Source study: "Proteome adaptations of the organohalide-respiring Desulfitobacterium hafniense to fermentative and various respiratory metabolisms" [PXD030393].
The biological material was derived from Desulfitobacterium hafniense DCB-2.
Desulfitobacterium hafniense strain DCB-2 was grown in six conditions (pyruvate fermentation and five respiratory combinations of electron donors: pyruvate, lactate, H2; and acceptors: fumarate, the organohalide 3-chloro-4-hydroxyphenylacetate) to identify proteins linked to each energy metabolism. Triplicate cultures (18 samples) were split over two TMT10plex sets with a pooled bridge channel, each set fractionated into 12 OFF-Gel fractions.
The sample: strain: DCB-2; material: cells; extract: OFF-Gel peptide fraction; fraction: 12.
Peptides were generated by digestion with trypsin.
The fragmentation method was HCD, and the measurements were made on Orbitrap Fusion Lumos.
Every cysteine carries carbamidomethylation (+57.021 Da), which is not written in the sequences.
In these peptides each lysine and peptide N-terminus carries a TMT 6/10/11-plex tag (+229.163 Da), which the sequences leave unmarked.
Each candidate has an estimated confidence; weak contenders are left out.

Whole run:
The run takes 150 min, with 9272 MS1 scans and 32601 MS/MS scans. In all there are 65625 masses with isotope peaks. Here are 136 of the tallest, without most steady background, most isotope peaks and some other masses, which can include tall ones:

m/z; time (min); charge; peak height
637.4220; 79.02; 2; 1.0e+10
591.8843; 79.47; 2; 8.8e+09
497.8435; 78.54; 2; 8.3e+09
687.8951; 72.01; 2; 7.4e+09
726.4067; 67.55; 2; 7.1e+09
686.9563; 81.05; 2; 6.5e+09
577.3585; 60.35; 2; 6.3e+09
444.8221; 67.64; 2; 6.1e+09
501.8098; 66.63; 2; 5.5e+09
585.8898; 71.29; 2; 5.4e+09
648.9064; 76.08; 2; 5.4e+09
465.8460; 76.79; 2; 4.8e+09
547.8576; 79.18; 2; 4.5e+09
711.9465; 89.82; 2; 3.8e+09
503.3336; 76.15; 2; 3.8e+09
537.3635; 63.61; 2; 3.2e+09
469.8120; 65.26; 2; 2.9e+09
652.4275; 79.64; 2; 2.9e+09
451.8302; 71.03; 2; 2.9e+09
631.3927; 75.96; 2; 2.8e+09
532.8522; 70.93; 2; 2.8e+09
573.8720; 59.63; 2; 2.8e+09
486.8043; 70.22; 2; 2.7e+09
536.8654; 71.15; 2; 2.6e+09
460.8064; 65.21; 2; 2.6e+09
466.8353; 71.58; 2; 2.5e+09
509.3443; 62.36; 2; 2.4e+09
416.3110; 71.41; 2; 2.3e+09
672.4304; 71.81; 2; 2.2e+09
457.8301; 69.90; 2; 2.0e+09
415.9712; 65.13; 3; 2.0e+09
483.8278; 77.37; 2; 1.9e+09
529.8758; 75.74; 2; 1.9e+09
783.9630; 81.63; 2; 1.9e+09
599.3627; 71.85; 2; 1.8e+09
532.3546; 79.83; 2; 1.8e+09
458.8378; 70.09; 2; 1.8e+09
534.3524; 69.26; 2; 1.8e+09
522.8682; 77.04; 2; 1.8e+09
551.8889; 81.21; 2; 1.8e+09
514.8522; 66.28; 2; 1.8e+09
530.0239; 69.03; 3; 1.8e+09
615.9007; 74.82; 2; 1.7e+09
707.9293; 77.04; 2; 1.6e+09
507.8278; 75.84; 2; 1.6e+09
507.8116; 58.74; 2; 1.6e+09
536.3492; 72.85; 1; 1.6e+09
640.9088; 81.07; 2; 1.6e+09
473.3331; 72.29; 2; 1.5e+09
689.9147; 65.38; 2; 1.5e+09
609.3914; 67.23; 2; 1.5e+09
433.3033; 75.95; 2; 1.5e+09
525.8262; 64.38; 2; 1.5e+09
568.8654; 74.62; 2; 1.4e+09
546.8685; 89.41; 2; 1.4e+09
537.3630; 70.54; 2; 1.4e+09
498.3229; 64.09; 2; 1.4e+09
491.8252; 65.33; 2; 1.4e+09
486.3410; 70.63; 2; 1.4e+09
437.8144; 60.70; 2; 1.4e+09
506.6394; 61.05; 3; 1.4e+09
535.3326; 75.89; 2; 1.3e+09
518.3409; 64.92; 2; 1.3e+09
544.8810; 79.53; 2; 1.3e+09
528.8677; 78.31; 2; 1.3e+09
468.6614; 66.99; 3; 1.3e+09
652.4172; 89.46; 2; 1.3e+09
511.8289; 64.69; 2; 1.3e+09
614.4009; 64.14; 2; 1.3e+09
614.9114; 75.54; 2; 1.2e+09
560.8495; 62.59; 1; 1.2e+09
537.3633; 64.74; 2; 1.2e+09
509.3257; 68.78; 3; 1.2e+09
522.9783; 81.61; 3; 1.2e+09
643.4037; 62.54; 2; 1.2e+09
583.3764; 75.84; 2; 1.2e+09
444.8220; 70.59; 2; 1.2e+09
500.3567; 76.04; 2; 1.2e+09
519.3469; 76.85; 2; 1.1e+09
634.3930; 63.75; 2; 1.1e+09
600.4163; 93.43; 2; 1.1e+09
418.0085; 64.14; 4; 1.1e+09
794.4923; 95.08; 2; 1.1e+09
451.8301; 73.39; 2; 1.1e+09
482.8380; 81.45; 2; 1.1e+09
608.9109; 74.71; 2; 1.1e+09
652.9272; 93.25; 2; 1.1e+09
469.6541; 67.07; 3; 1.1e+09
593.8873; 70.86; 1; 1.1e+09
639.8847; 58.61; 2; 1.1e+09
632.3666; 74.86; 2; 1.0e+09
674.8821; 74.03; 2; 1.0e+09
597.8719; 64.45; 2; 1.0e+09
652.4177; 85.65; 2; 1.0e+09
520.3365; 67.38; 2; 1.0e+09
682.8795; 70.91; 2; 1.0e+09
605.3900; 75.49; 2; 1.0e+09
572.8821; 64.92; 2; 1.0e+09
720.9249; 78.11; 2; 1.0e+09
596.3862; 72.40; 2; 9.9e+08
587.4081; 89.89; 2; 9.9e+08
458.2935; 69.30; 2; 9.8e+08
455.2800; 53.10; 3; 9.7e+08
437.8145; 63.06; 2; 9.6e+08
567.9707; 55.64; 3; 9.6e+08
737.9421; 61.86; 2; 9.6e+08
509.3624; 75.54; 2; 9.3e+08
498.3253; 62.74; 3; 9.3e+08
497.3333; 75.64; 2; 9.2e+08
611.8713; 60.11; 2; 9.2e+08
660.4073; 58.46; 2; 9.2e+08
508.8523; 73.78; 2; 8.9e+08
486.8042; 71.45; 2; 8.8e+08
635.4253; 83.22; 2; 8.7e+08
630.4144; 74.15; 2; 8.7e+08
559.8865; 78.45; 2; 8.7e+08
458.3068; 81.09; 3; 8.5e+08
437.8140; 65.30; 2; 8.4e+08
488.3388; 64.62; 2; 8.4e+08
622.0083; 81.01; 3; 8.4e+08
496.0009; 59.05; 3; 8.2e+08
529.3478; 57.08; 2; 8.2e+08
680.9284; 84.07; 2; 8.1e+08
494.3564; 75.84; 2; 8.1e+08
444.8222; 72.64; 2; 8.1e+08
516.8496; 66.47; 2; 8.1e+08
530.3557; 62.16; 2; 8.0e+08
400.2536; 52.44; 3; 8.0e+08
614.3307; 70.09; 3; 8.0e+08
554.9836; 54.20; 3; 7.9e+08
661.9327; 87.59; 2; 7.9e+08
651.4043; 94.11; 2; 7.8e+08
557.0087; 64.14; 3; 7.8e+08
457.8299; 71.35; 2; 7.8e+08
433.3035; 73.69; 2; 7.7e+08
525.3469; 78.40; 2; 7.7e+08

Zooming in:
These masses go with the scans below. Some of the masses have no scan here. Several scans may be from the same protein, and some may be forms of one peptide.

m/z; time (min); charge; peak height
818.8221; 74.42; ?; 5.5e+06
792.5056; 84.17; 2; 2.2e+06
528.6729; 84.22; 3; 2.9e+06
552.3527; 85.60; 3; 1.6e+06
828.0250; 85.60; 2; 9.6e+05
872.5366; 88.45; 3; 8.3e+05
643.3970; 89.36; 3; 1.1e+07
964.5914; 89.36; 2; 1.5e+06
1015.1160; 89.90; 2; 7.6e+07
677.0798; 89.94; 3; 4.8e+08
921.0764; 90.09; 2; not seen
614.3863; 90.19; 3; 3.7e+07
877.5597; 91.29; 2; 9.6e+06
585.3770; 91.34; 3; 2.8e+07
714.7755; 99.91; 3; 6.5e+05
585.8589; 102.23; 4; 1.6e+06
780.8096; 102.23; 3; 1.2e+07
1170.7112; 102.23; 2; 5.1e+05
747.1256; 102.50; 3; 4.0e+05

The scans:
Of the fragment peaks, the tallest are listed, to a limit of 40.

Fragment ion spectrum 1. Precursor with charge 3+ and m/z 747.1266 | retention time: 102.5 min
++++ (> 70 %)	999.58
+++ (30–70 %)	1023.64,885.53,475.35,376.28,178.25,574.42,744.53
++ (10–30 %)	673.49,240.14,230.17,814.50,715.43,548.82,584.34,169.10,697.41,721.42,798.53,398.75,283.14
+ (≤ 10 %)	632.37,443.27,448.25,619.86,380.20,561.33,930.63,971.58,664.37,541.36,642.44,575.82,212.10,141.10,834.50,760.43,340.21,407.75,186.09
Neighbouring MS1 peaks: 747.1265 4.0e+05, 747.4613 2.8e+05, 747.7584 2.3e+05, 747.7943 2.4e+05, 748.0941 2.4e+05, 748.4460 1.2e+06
Best candidate: PLTSSVANPAAASVAVVVK, 0.99
Source protein: Putative cell wall binding repeat 2-containing protein (Dhaf_4483, B8FWI6)
Assigned peaks: 141.10 int PA-CO, 169.10 int PA, 186.09 int AN, 212.10 int NP, 230.17 cleaved tag, 240.14 int PAA, 283.14 int ANP, 376.28 y1, 475.35 y2, 541.36 b3, 574.42 y3, 673.49 y4, 697.41 b5-H2O, 715.43 b5, 744.53 y5, 814.50 b6, 885.53 b7, 930.63 y7, 971.58 a8, 999.58 b8

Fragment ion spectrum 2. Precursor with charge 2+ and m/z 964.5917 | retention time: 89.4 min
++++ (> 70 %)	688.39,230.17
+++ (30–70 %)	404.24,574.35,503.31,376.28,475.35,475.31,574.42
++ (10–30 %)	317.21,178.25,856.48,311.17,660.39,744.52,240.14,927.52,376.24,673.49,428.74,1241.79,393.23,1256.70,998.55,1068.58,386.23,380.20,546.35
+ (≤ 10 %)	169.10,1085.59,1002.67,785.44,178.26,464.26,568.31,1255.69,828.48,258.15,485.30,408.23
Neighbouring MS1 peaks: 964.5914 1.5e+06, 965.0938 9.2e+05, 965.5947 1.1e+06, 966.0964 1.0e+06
Compared with scan 1, this peptide measures about 311.19 Da lighter. Recurring here: that scan's y1, y2, y3, y4 and y5. Moved by the same mass: scan 1's b5 to 404.24 (b2 here), b6 to 503.31 (b3 here), b7 to 574.35 (b4 here), b8 to 688.39 (b5 here).
Best candidate: SSVANPAAASVAVVVK, 0.99
Source protein: Putative cell wall binding repeat 2-containing protein (Dhaf_4483, B8FWI6)
Assigned peaks: 169.10 int PA, 230.17 cleaved tag, 240.14 int PAA, 258.15 int SVA, 311.17 int PAAA, 317.21 b1, 376.24 a2, 376.28 y1, 386.23 b2-H2O, 404.24 b2, 475.31 a3, 475.35 y2, 485.30 b3-H2O, 503.31 b3, 546.35 a4, 574.35 b4, 574.42 y3, 660.39 a5, 673.49 y4, 688.39 b5, 744.52 y5, 785.44 b6, 828.48 a7, 856.48 b7, 927.52 b8, 998.55 b9, 1085.59 b10, 1255.69 b12, 1256.70 b12 isotope

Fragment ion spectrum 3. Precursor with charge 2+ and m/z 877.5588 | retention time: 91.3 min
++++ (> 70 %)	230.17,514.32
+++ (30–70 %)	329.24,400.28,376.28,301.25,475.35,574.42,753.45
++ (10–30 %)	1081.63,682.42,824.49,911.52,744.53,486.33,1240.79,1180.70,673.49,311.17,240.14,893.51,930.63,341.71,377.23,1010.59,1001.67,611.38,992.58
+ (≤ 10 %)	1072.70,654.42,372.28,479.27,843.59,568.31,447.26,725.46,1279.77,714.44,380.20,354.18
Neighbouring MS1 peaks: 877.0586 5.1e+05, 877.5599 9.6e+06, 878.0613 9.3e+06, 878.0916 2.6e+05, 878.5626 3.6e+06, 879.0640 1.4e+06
Compared with scan 2, this peptide measures about 174.07 Da lighter. The peaks in common include scan 2's y1, y2, y3, y4 and y5. Shifted by that mass: scan 2's b3 to 329.24 (b1 here), b4 to 400.28 (b2 here), b5 to 514.32 (b3 here), b6 to 611.38 (b4 here), b7 to 682.42 (b5 here).
Best candidate: VANPAAASVAVVVK, 0.99
Source protein: Putative cell wall binding repeat 2-containing protein (Dhaf_4483, B8FWI6)
Assigned peaks: 230.17 cleaved tag, 240.14 int PAA, 301.25 a1, 311.17 int PAAA, 329.24 b1, 354.18 int ANPA, 372.28 a2, 376.28 y1, 400.28 b2, 475.35 y2, 486.33 a3, 514.32 b3, 574.42 y3, 611.38 b4, 654.42 a5, 673.49 y4, 682.42 b5, 725.46 a6, 744.53 y5, 753.45 b6, 824.49 b7, 843.59 y6, 893.51 b8-H2O, 911.52 b8, 930.63 y7, 992.58 b9-H2O, 1001.67 y8, 1010.59 b9, 1072.70 y9, 1081.63 b10, 1180.70 b11, 1240.79 y11, 1279.77 b12

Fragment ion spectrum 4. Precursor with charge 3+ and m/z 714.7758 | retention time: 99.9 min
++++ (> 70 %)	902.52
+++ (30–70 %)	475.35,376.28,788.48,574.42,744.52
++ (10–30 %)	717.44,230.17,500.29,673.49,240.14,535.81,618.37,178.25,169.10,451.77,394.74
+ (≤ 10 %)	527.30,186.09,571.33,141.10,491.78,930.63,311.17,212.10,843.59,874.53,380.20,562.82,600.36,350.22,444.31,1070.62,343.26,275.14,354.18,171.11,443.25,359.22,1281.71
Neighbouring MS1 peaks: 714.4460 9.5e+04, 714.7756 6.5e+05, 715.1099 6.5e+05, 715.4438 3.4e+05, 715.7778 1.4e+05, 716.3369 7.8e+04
Against scan 1, this peptide measures about 97.05 Da lighter. Shared peaks include that scan's y1, y2, y3, y4, y5 and y7. Shifted by that mass: that scan's b3 to 444.31 (b2 here), b5 to 618.37 (b4 here), b6 to 717.44 (b5 here), b7 to 788.48 (b6 here), b8 to 902.52 (b7 here).
Best candidate: LTSSVANPAAASVAVVVK, 0.99
Source protein: Putative cell wall binding repeat 2-containing protein (Dhaf_4483, B8FWI6)
Assigned peaks: 141.10 int PA-CO, 169.10 int PA, 171.11 int VA, 186.09 int AN, 212.10 int NP, 230.17 cleaved tag, 240.14 int PAA, 311.17 int PAAA, 343.26 b1, 354.18 int ANPA, 376.28 y1, 444.31 b2, 475.35 y2, 574.42 y3, 600.36 b4-H2O, 618.37 b4, 673.49 y4, 717.44 b5, 744.52 y5, 788.48 b6, 843.59 y6, 874.53 a7, 902.52 b7, 930.63 y7, 1070.62 b9, 1281.71 b12-H2O

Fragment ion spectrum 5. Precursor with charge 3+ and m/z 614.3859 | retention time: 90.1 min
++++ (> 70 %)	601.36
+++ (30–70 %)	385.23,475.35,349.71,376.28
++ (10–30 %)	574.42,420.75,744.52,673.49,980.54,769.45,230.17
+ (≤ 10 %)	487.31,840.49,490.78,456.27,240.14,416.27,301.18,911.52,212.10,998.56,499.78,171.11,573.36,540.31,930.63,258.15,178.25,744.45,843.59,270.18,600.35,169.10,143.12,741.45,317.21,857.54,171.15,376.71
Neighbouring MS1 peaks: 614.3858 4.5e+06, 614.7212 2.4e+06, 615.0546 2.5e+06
Against scan 3, this peptide measures about 87.03 Da heavier. The peaks in common include scan 3's y1, y2, y3, y4, y5, y6 and y7. Moved by the same mass: scan 3's b1 to 416.27 (b2 here), b2 to 487.31 (b3 here), b3 to 601.36 (b4 here), b5 to 769.45 (b6 here), b6 to 840.49 (b7 here).
Best candidate: SVANPAAASVAVVVK, 0.99
Source protein: Putative cell wall binding repeat 2-containing protein (Dhaf_4483, B8FWI6)
Assigned peaks: 143.12 int VA-CO, 169.10 int PA, 171.11 int VA, 212.10 int NP, 230.17 cleaved tag, 240.14 int PAA, 258.15 int ASV, 270.18 int VAV, 317.21 b1, 376.28 y1, 416.27 b2, 475.35 y2, 487.31 b3, 573.36 a4, 574.42 y3, 601.36 b4, 673.49 y4, 741.45 a6, 744.52 y5, 769.45 b6, 840.49 b7, 843.59 y6, 911.52 b8, 930.63 y7, 980.54 b9-H2O, 998.56 b9

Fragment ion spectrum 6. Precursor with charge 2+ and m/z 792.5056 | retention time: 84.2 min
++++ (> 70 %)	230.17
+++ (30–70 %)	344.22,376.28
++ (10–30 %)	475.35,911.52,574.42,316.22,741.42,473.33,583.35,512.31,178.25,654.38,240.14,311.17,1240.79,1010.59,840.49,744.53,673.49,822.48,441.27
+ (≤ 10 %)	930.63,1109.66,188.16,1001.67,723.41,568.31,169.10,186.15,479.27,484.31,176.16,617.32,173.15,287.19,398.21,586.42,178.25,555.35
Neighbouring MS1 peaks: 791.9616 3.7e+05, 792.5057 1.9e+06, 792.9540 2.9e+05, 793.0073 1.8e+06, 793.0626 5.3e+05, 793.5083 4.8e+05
Against scan 3, the neutral mass is about 170.11 Da lighter. Shared peaks include scan 3's y1, y2, y3, y4, y5, y7, y8 and y11. Shifted by that mass: scan 3's b3 to 344.22 (b1 here), b4 to 441.27 (b2 here), b5 to 512.31 (b3 here), b6 to 583.35 (b4 here), b7 to 654.38 (b5 here).
Best candidate: NPAAASVAVVVK, 0.99
Source protein: Putative cell wall binding repeat 2-containing protein (Dhaf_4483, B8FWI6)
Assigned peaks: 169.10 int PA, 230.17 cleaved tag, 240.14 int PAA, 311.17 int PAAA, 316.22 a1, 344.22 b1, 376.28 y1, 398.21 int PAAAS, 441.27 b2, 475.35 y2, 484.31 a3, 512.31 b3, 555.35 a4, 574.42 y3, 583.35 b4, 654.38 b5, 673.49 y4, 723.41 b6-H2O, 741.42 b6, 744.53 y5, 822.48 b7-H2O, 840.49 b7, 911.52 b8, 930.63 y7, 1001.67 y8, 1010.59 b9, 1109.66 b10, 1240.79 y11

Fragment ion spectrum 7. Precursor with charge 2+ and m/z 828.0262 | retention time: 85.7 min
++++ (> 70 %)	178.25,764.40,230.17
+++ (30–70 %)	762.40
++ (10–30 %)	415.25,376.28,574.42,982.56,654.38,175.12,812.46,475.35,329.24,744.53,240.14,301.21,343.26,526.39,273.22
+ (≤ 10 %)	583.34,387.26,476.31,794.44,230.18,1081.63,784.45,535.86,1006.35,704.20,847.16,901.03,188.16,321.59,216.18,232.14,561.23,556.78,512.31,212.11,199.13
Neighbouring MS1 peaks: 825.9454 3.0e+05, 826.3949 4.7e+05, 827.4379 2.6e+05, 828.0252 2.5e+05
Compared with scan 6, the neutral mass is about 71.04 Da heavier. Shared peaks include scan 6's y1, y2, y3 and y5. Shifted by that mass: that scan's b1 to 415.25 (b2 here), b2 to 512.31 (b3 here), b3 to 583.34 (b4 here), b4 to 654.38 (b5 here), b6 to 812.46 (b7 here).
Best candidate: ANPAAASVAVVVK, 0.99
Source protein: Putative cell wall binding repeat 2-containing protein (Dhaf_4483, B8FWI6)
Assigned peaks: 230.17 cleaved tag, 240.14 int PAA, 273.22 a1, 301.21 b1, 376.28 y1, 387.26 a2, 415.25 b2, 475.35 y2, 512.31 b3, 574.42 y3, 583.34 b4, 654.38 b5, 744.53 y5, 794.44 b7-H2O, 812.46 b7, 982.56 b9, 1081.63 b10

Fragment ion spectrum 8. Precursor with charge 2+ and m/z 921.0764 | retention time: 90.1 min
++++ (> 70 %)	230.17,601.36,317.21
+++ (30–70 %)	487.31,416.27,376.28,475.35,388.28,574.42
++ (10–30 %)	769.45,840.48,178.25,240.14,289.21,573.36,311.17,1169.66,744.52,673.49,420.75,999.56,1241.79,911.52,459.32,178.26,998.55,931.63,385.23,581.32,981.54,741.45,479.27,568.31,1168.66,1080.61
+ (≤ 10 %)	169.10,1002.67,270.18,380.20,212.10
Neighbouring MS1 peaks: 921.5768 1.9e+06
Same neutral mass as scan 5, in a different charge state and at about the same time. Recurring here: scan 5's b7, b8, b9, y1, y2, y3, y4 and y5.
Best candidate: SVANPAAASVAVVVK, 0.99
Source protein: Putative cell wall binding repeat 2-containing protein (Dhaf_4483, B8FWI6)
Assigned peaks: 169.10 int PA, 212.10 int NP, 230.17 cleaved tag, 240.14 int PAA, 270.18 int VAV, 289.21 a1, 311.17 int PAAA, 317.21 b1, 376.28 y1, 388.28 a2, 416.27 b2, 459.32 a3, 475.35 y2, 487.31 b3, 573.36 a4, 574.42 y3, 601.36 b4, 673.49 y4, 741.45 a6, 744.52 y5, 769.45 b6, 840.48 b7, 911.52 b8, 998.55 b9, 999.56 b9 isotope, 1168.66 b11

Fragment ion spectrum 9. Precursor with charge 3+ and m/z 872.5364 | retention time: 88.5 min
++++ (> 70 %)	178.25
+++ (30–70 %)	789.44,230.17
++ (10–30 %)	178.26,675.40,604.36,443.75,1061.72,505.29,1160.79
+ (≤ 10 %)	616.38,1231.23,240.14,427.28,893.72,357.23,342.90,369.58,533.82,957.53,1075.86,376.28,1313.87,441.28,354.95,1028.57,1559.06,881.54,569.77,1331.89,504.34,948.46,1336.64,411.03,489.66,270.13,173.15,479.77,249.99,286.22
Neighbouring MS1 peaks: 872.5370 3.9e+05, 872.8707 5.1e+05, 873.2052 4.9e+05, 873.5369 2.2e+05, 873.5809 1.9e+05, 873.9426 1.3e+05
Best candidate: TSSVANPAAASVAVVVKTQK, 0.99
Source protein: Putative cell wall binding repeat 2-containing protein (Dhaf_4483, B8FWI6)
Assigned peaks: 230.17 cleaved tag, 240.14 int PAA, 376.28 y1, 504.34 y2, 505.29 b3, 604.36 b4, 675.40 b5, 789.44 b6, 957.53 b8, 1028.57 b9, 1061.72 y5, 1160.79 y6, 1313.87 y8-NH3

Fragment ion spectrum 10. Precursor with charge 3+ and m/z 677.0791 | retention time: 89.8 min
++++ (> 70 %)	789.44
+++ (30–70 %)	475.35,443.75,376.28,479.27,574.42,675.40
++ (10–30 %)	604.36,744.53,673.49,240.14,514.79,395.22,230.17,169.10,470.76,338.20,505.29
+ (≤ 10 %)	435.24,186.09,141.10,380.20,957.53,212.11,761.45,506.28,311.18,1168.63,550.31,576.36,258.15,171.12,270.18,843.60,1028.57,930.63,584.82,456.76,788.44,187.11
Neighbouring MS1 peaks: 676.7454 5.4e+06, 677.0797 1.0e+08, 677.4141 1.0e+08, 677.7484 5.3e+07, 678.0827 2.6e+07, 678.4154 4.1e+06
Relative to scan 2, this peptide measures about 101.05 Da heavier. Shared peaks include that scan's y1, y2, y3, y4 and y5. Shifted by that mass: that scan's b2 to 505.29 (b3 here), b3 to 604.36 (b4 here), b4 to 675.40 (b5 here), b5 to 789.44 (b6 here), b7 to 957.53 (b8 here).
Best candidate: TSSVANPAAASVAVVVK, 0.99
Source protein: Putative cell wall binding repeat 2-containing protein (Dhaf_4483, B8FWI6)
Assigned peaks: 141.10 int PA-CO, 169.10 int PA, 171.12 int VA, 186.09 int AN, 187.11 int SV, 212.11 int NP, 230.17 cleaved tag, 240.14 int PAA, 258.15 int SVA, 270.18 int VAV, 311.18 int PAAA, 376.28 y1, 475.35 y2, 505.29 b3, 574.42 y3, 576.36 a4, 604.36 b4, 673.49 y4, 675.40 b5, 744.53 y5, 761.45 a6, 789.44 b6, 843.60 y6, 930.63 y7, 957.53 b8, 1028.57 b9, 1168.63 b11-H2O

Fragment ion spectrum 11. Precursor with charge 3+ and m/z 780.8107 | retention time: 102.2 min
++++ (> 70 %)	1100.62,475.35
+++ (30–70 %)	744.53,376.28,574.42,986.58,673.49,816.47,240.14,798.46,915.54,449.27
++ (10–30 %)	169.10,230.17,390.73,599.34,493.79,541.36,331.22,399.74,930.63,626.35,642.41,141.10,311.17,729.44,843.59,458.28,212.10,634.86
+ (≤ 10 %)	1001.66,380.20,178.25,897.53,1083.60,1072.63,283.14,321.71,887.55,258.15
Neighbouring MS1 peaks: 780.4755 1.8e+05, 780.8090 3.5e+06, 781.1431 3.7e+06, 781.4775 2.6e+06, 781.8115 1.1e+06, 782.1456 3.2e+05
Against scan 1, the neutral mass is about 101.05 Da heavier. The peaks in common include scan 1's y1, y2, y3, y4, y5 and y7. Moved by the same mass: scan 1's b3 to 642.41 (b4 here), b5 to 816.47 (b6 here), b6 to 915.54 (b7 here), b7 to 986.58 (b8 here), b8 to 1100.62 (b9 here).
Best candidate: TPLTSSVANPAAASVAVVVK, 0.99
Source protein: Putative cell wall binding repeat 2-containing protein (Dhaf_4483, B8FWI6)
Assigned peaks: 141.10 int PA-CO, 169.10 int PA, 212.10 int NP, 230.17 cleaved tag, 240.14 int PAA, 258.15 int SVA, 283.14 int ANP, 311.17 int PAAA, 331.22 b1, 376.28 y1, 475.35 y2, 541.36 b3, 574.42 y3, 642.41 b4, 673.49 y4, 729.44 b5, 744.53 y5, 798.46 b6-H2O, 816.47 b6, 843.59 y6, 887.55 a7, 897.53 b7-H2O, 915.54 b7, 930.63 y7, 986.58 b8, 1001.66 y8, 1072.63 a9, 1083.60 b9-NH3, 1100.62 b9

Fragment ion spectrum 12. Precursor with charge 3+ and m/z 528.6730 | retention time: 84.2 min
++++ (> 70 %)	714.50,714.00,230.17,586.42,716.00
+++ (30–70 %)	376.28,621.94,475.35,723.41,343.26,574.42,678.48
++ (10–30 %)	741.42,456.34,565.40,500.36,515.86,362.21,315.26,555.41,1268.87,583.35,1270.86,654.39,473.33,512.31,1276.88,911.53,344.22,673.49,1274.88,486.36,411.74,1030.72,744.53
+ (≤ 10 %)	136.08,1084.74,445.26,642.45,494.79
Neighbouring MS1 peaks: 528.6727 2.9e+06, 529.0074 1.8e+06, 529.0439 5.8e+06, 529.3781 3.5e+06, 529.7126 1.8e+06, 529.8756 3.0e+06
Same neutral mass as scan 6, at another charge and at about the same time. The peaks in common include scan 6's b5, b6, b8, y1, y2, y3, y4 and y5.
Best candidate: NPAAASVAVVVK, 0.99
Source protein: Putative cell wall binding repeat 2-containing protein (Dhaf_4483, B8FWI6)
Assigned peaks: 230.17 cleaved tag, 344.22 b1, 376.28 y1, 475.35 y2, 512.31 b3, 574.42 y3, 583.35 b4, 654.39 b5, 673.49 y4, 723.41 b6-H2O, 741.42 b6, 744.53 y5, 911.53 b8

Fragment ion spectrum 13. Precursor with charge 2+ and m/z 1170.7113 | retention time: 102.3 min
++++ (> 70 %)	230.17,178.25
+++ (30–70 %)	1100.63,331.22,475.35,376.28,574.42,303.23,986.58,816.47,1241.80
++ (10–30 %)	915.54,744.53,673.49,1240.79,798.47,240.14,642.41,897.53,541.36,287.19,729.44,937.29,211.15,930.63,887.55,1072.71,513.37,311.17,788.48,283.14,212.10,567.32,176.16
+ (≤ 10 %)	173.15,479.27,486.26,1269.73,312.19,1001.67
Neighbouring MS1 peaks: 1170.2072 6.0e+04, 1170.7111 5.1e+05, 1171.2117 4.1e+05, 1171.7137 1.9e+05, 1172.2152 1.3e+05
Same neutral mass as scan 11, in a different charge state and at about the same time. Shared peaks include that scan's b9, y1, y2, y3, y4, y5, y7 and y8.
Best candidate: TPLTSSVANPAAASVAVVVK, 0.99
Source protein: Putative cell wall binding repeat 2-containing protein (Dhaf_4483, B8FWI6)
Assigned peaks: 211.15 int PL, 212.10 int NP, 230.17 cleaved tag, 240.14 int PAA, 283.14 int ANP, 303.23 a1, 311.17 int PAAA, 312.19 int PLT, 331.22 b1, 376.28 y1, 475.35 y2, 486.26 int PLTSS, 513.37 a3, 541.36 b3, 574.42 y3, 642.41 b4, 673.49 y4, 729.44 b5, 744.53 y5, 788.48 a6, 798.47 b6-H2O, 816.47 b6, 887.55 a7, 897.53 b7-H2O, 915.54 b7, 930.63 y7, 986.58 b8, 1001.67 y8, 1072.71 y9, 1100.63 b9, 1240.79 y11, 1241.80 y11 isotope

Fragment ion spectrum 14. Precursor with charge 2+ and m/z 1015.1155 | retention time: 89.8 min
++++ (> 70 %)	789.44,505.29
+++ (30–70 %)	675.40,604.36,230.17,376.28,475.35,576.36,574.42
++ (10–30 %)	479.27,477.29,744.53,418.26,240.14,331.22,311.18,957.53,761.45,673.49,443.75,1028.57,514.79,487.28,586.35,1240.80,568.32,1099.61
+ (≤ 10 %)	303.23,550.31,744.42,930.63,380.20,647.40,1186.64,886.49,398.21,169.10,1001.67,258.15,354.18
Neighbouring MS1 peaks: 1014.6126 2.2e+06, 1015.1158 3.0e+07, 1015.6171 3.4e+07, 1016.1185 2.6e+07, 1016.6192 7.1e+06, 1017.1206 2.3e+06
The same neutral mass as scan 10, at another charge and at about the same time. The peaks in common include that scan's b8, b9, y1, y2, y3, y4, y5 and y7.
Best candidate: TSSVANPAAASVAVVVK, 0.99
Source protein: Putative cell wall binding repeat 2-containing protein (Dhaf_4483, B8FWI6)
Assigned peaks: 169.10 int PA, 230.17 cleaved tag, 240.14 int PAA, 258.15 int SVA, 303.23 a1, 311.18 int PAAA, 331.22 b1, 354.18 int ANPA, 376.28 y1, 398.21 int PAAAS, 418.26 b2, 475.35 y2, 477.29 a3, 487.28 b3-H2O, 505.29 b3, 574.42 y3, 576.36 a4, 586.35 b4-H2O, 604.36 b4, 647.40 a5, 673.49 y4, 675.40 b5, 744.53 y5, 761.45 a6, 789.44 b6, 886.49 b7, 930.63 y7, 957.53 b8, 1001.67 y8, 1028.57 b9, 1099.61 b10, 1186.64 b11, 1240.80 y11

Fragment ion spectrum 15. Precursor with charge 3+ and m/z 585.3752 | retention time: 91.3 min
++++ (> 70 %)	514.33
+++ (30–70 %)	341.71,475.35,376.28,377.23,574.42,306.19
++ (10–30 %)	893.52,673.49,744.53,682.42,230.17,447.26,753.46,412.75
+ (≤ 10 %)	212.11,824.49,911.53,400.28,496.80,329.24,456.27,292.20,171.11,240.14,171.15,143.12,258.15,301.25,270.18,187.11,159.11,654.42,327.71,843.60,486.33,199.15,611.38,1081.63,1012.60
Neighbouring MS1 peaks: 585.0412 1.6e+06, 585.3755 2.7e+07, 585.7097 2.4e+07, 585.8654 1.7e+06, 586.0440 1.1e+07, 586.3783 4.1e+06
The same neutral mass as scan 3, at another charge and at about the same time. Shared peaks include scan 3's b8, b10, y1, y2, y3, y4, y5 and y6.
Best candidate: VANPAAASVAVVVK, 0.99
Source protein: Putative cell wall binding repeat 2-containing protein (Dhaf_4483, B8FWI6)
Assigned peaks: 143.12 int VA-CO, 159.11 int SV-CO, 171.11 int VA, 171.15 int VV-CO, 187.11 int SV, 199.15 int VV, 212.11 int NP, 230.17 cleaved tag, 240.14 int PAA, 258.15 int ASV, 270.18 int VAV, 301.25 a1, 329.24 b1, 376.28 y1, 400.28 b2, 475.35 y2, 486.33 a3, 514.33 b3, 574.42 y3, 611.38 b4, 654.42 a5, 673.49 y4, 682.42 b5, 744.53 y5, 753.46 b6, 824.49 b7, 843.60 y6, 893.52 b8-H2O, 911.53 b8, 1081.63 b10

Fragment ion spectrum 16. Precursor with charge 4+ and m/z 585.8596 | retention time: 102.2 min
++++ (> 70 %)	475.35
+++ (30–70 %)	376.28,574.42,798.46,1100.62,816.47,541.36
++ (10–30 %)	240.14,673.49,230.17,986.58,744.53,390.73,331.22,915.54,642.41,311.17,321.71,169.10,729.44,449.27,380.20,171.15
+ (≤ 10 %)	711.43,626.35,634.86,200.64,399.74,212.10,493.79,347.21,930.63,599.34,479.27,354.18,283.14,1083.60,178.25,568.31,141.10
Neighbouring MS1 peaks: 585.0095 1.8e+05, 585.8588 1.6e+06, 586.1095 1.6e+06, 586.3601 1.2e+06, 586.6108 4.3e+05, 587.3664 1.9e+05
Same neutral mass as scan 11, in a different charge state and at about the same time. The peaks in common include that scan's b8, b9, y1, y2, y3, y4, y5 and y7.
Best candidate: TPLTSSVANPAAASVAVVVK, 0.99
Source protein: Putative cell wall binding repeat 2-containing protein (Dhaf_4483, B8FWI6)
Assigned peaks: 141.10 int PA-CO, 169.10 int PA, 212.10 int NP, 230.17 cleaved tag, 240.14 int PAA, 283.14 int ANP, 311.17 int PAAA, 331.22 b1, 354.18 int ANPA, 376.28 y1, 475.35 y2, 541.36 b3, 574.42 y3, 642.41 b4, 673.49 y4, 711.43 b5-H2O, 729.44 b5, 744.53 y5, 798.46 b6-H2O, 816.47 b6, 915.54 b7, 930.63 y7, 986.58 b8, 1083.60 b9-NH3, 1100.62 b9

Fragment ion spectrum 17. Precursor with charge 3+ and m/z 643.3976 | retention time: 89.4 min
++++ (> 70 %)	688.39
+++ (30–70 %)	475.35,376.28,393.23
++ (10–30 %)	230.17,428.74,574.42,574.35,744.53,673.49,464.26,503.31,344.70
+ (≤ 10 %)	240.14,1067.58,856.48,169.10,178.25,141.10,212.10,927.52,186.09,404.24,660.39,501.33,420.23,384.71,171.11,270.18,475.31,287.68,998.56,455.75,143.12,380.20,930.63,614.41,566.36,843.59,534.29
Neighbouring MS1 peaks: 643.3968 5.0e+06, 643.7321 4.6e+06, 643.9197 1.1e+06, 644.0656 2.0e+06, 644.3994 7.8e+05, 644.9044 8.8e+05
The same neutral mass as scan 2, at another charge and at about the same time. Shared peaks include that scan's b7, b8, b9, y1, y2, y3, y4 and y5.
Best candidate: SSVANPAAASVAVVVK, 0.99
Source protein: Putative cell wall binding repeat 2-containing protein (Dhaf_4483, B8FWI6)
Assigned peaks: 141.10 int PA-CO, 143.12 int VA-CO, 169.10 int PA, 171.11 int VA, 186.09 int AN, 212.10 int NP, 230.17 cleaved tag, 240.14 int PAA, 270.18 int VAV, 376.28 y1, 404.24 b2, 475.31 a3, 475.35 y2, 503.31 b3, 574.35 b4, 574.42 y3, 660.39 a5, 673.49 y4, 688.39 b5, 744.53 y5, 843.59 y6, 856.48 b7, 927.52 b8, 930.63 y7, 998.56 b9, 1067.58 b10-H2O

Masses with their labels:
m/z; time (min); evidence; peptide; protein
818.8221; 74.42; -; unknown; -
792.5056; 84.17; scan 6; NPAAASVAVVVK; Putative cell wall binding repeat 2-containing protein (B8FWI6)
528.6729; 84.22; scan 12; NPAAASVAVVVK; Putative cell wall binding repeat 2-containing protein (B8FWI6)
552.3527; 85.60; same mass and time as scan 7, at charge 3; ANPAAASVAVVVK; Putative cell wall binding repeat 2-containing protein (B8FWI6)
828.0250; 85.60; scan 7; ANPAAASVAVVVK; Putative cell wall binding repeat 2-containing protein (B8FWI6)
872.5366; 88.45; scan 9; TSSVANPAAASVAVVVKTQK; Putative cell wall binding repeat 2-containing protein (B8FWI6)
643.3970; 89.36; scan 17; SSVANPAAASVAVVVK; Putative cell wall binding repeat 2-containing protein (B8FWI6)
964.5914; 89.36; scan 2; SSVANPAAASVAVVVK; Putative cell wall binding repeat 2-containing protein (B8FWI6)
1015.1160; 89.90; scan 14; TSSVANPAAASVAVVVK; Putative cell wall binding repeat 2-containing protein (B8FWI6)
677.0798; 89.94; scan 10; TSSVANPAAASVAVVVK; Putative cell wall binding repeat 2-containing protein (B8FWI6)
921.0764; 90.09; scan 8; SVANPAAASVAVVVK; Putative cell wall binding repeat 2-containing protein (B8FWI6)
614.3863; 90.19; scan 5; SVANPAAASVAVVVK; Putative cell wall binding repeat 2-containing protein (B8FWI6)
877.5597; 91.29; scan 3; VANPAAASVAVVVK; Putative cell wall binding repeat 2-containing protein (B8FWI6)
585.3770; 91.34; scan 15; VANPAAASVAVVVK; Putative cell wall binding repeat 2-containing protein (B8FWI6)
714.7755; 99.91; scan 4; LTSSVANPAAASVAVVVK; Putative cell wall binding repeat 2-containing protein (B8FWI6)
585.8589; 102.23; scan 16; TPLTSSVANPAAASVAVVVK; Putative cell wall binding repeat 2-containing protein (B8FWI6)
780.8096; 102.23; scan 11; TPLTSSVANPAAASVAVVVK; Putative cell wall binding repeat 2-containing protein (B8FWI6)
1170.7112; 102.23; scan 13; TPLTSSVANPAAASVAVVVK; Putative cell wall binding repeat 2-containing protein (B8FWI6)
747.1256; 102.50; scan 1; PLTSSVANPAAASVAVVVK; Putative cell wall binding repeat 2-containing protein (B8FWI6)

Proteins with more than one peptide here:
- Scans 1, 2, 3, 4, 5, 6, 7, 8, 9, 10, 11, 12, 13, 14, 15, 16 and 17: 10 peptides of Putative cell wall binding repeat 2-containing protein (Dhaf_4483, B8FWI6). These scans cover residues 1000-1022 of its 1135 residues.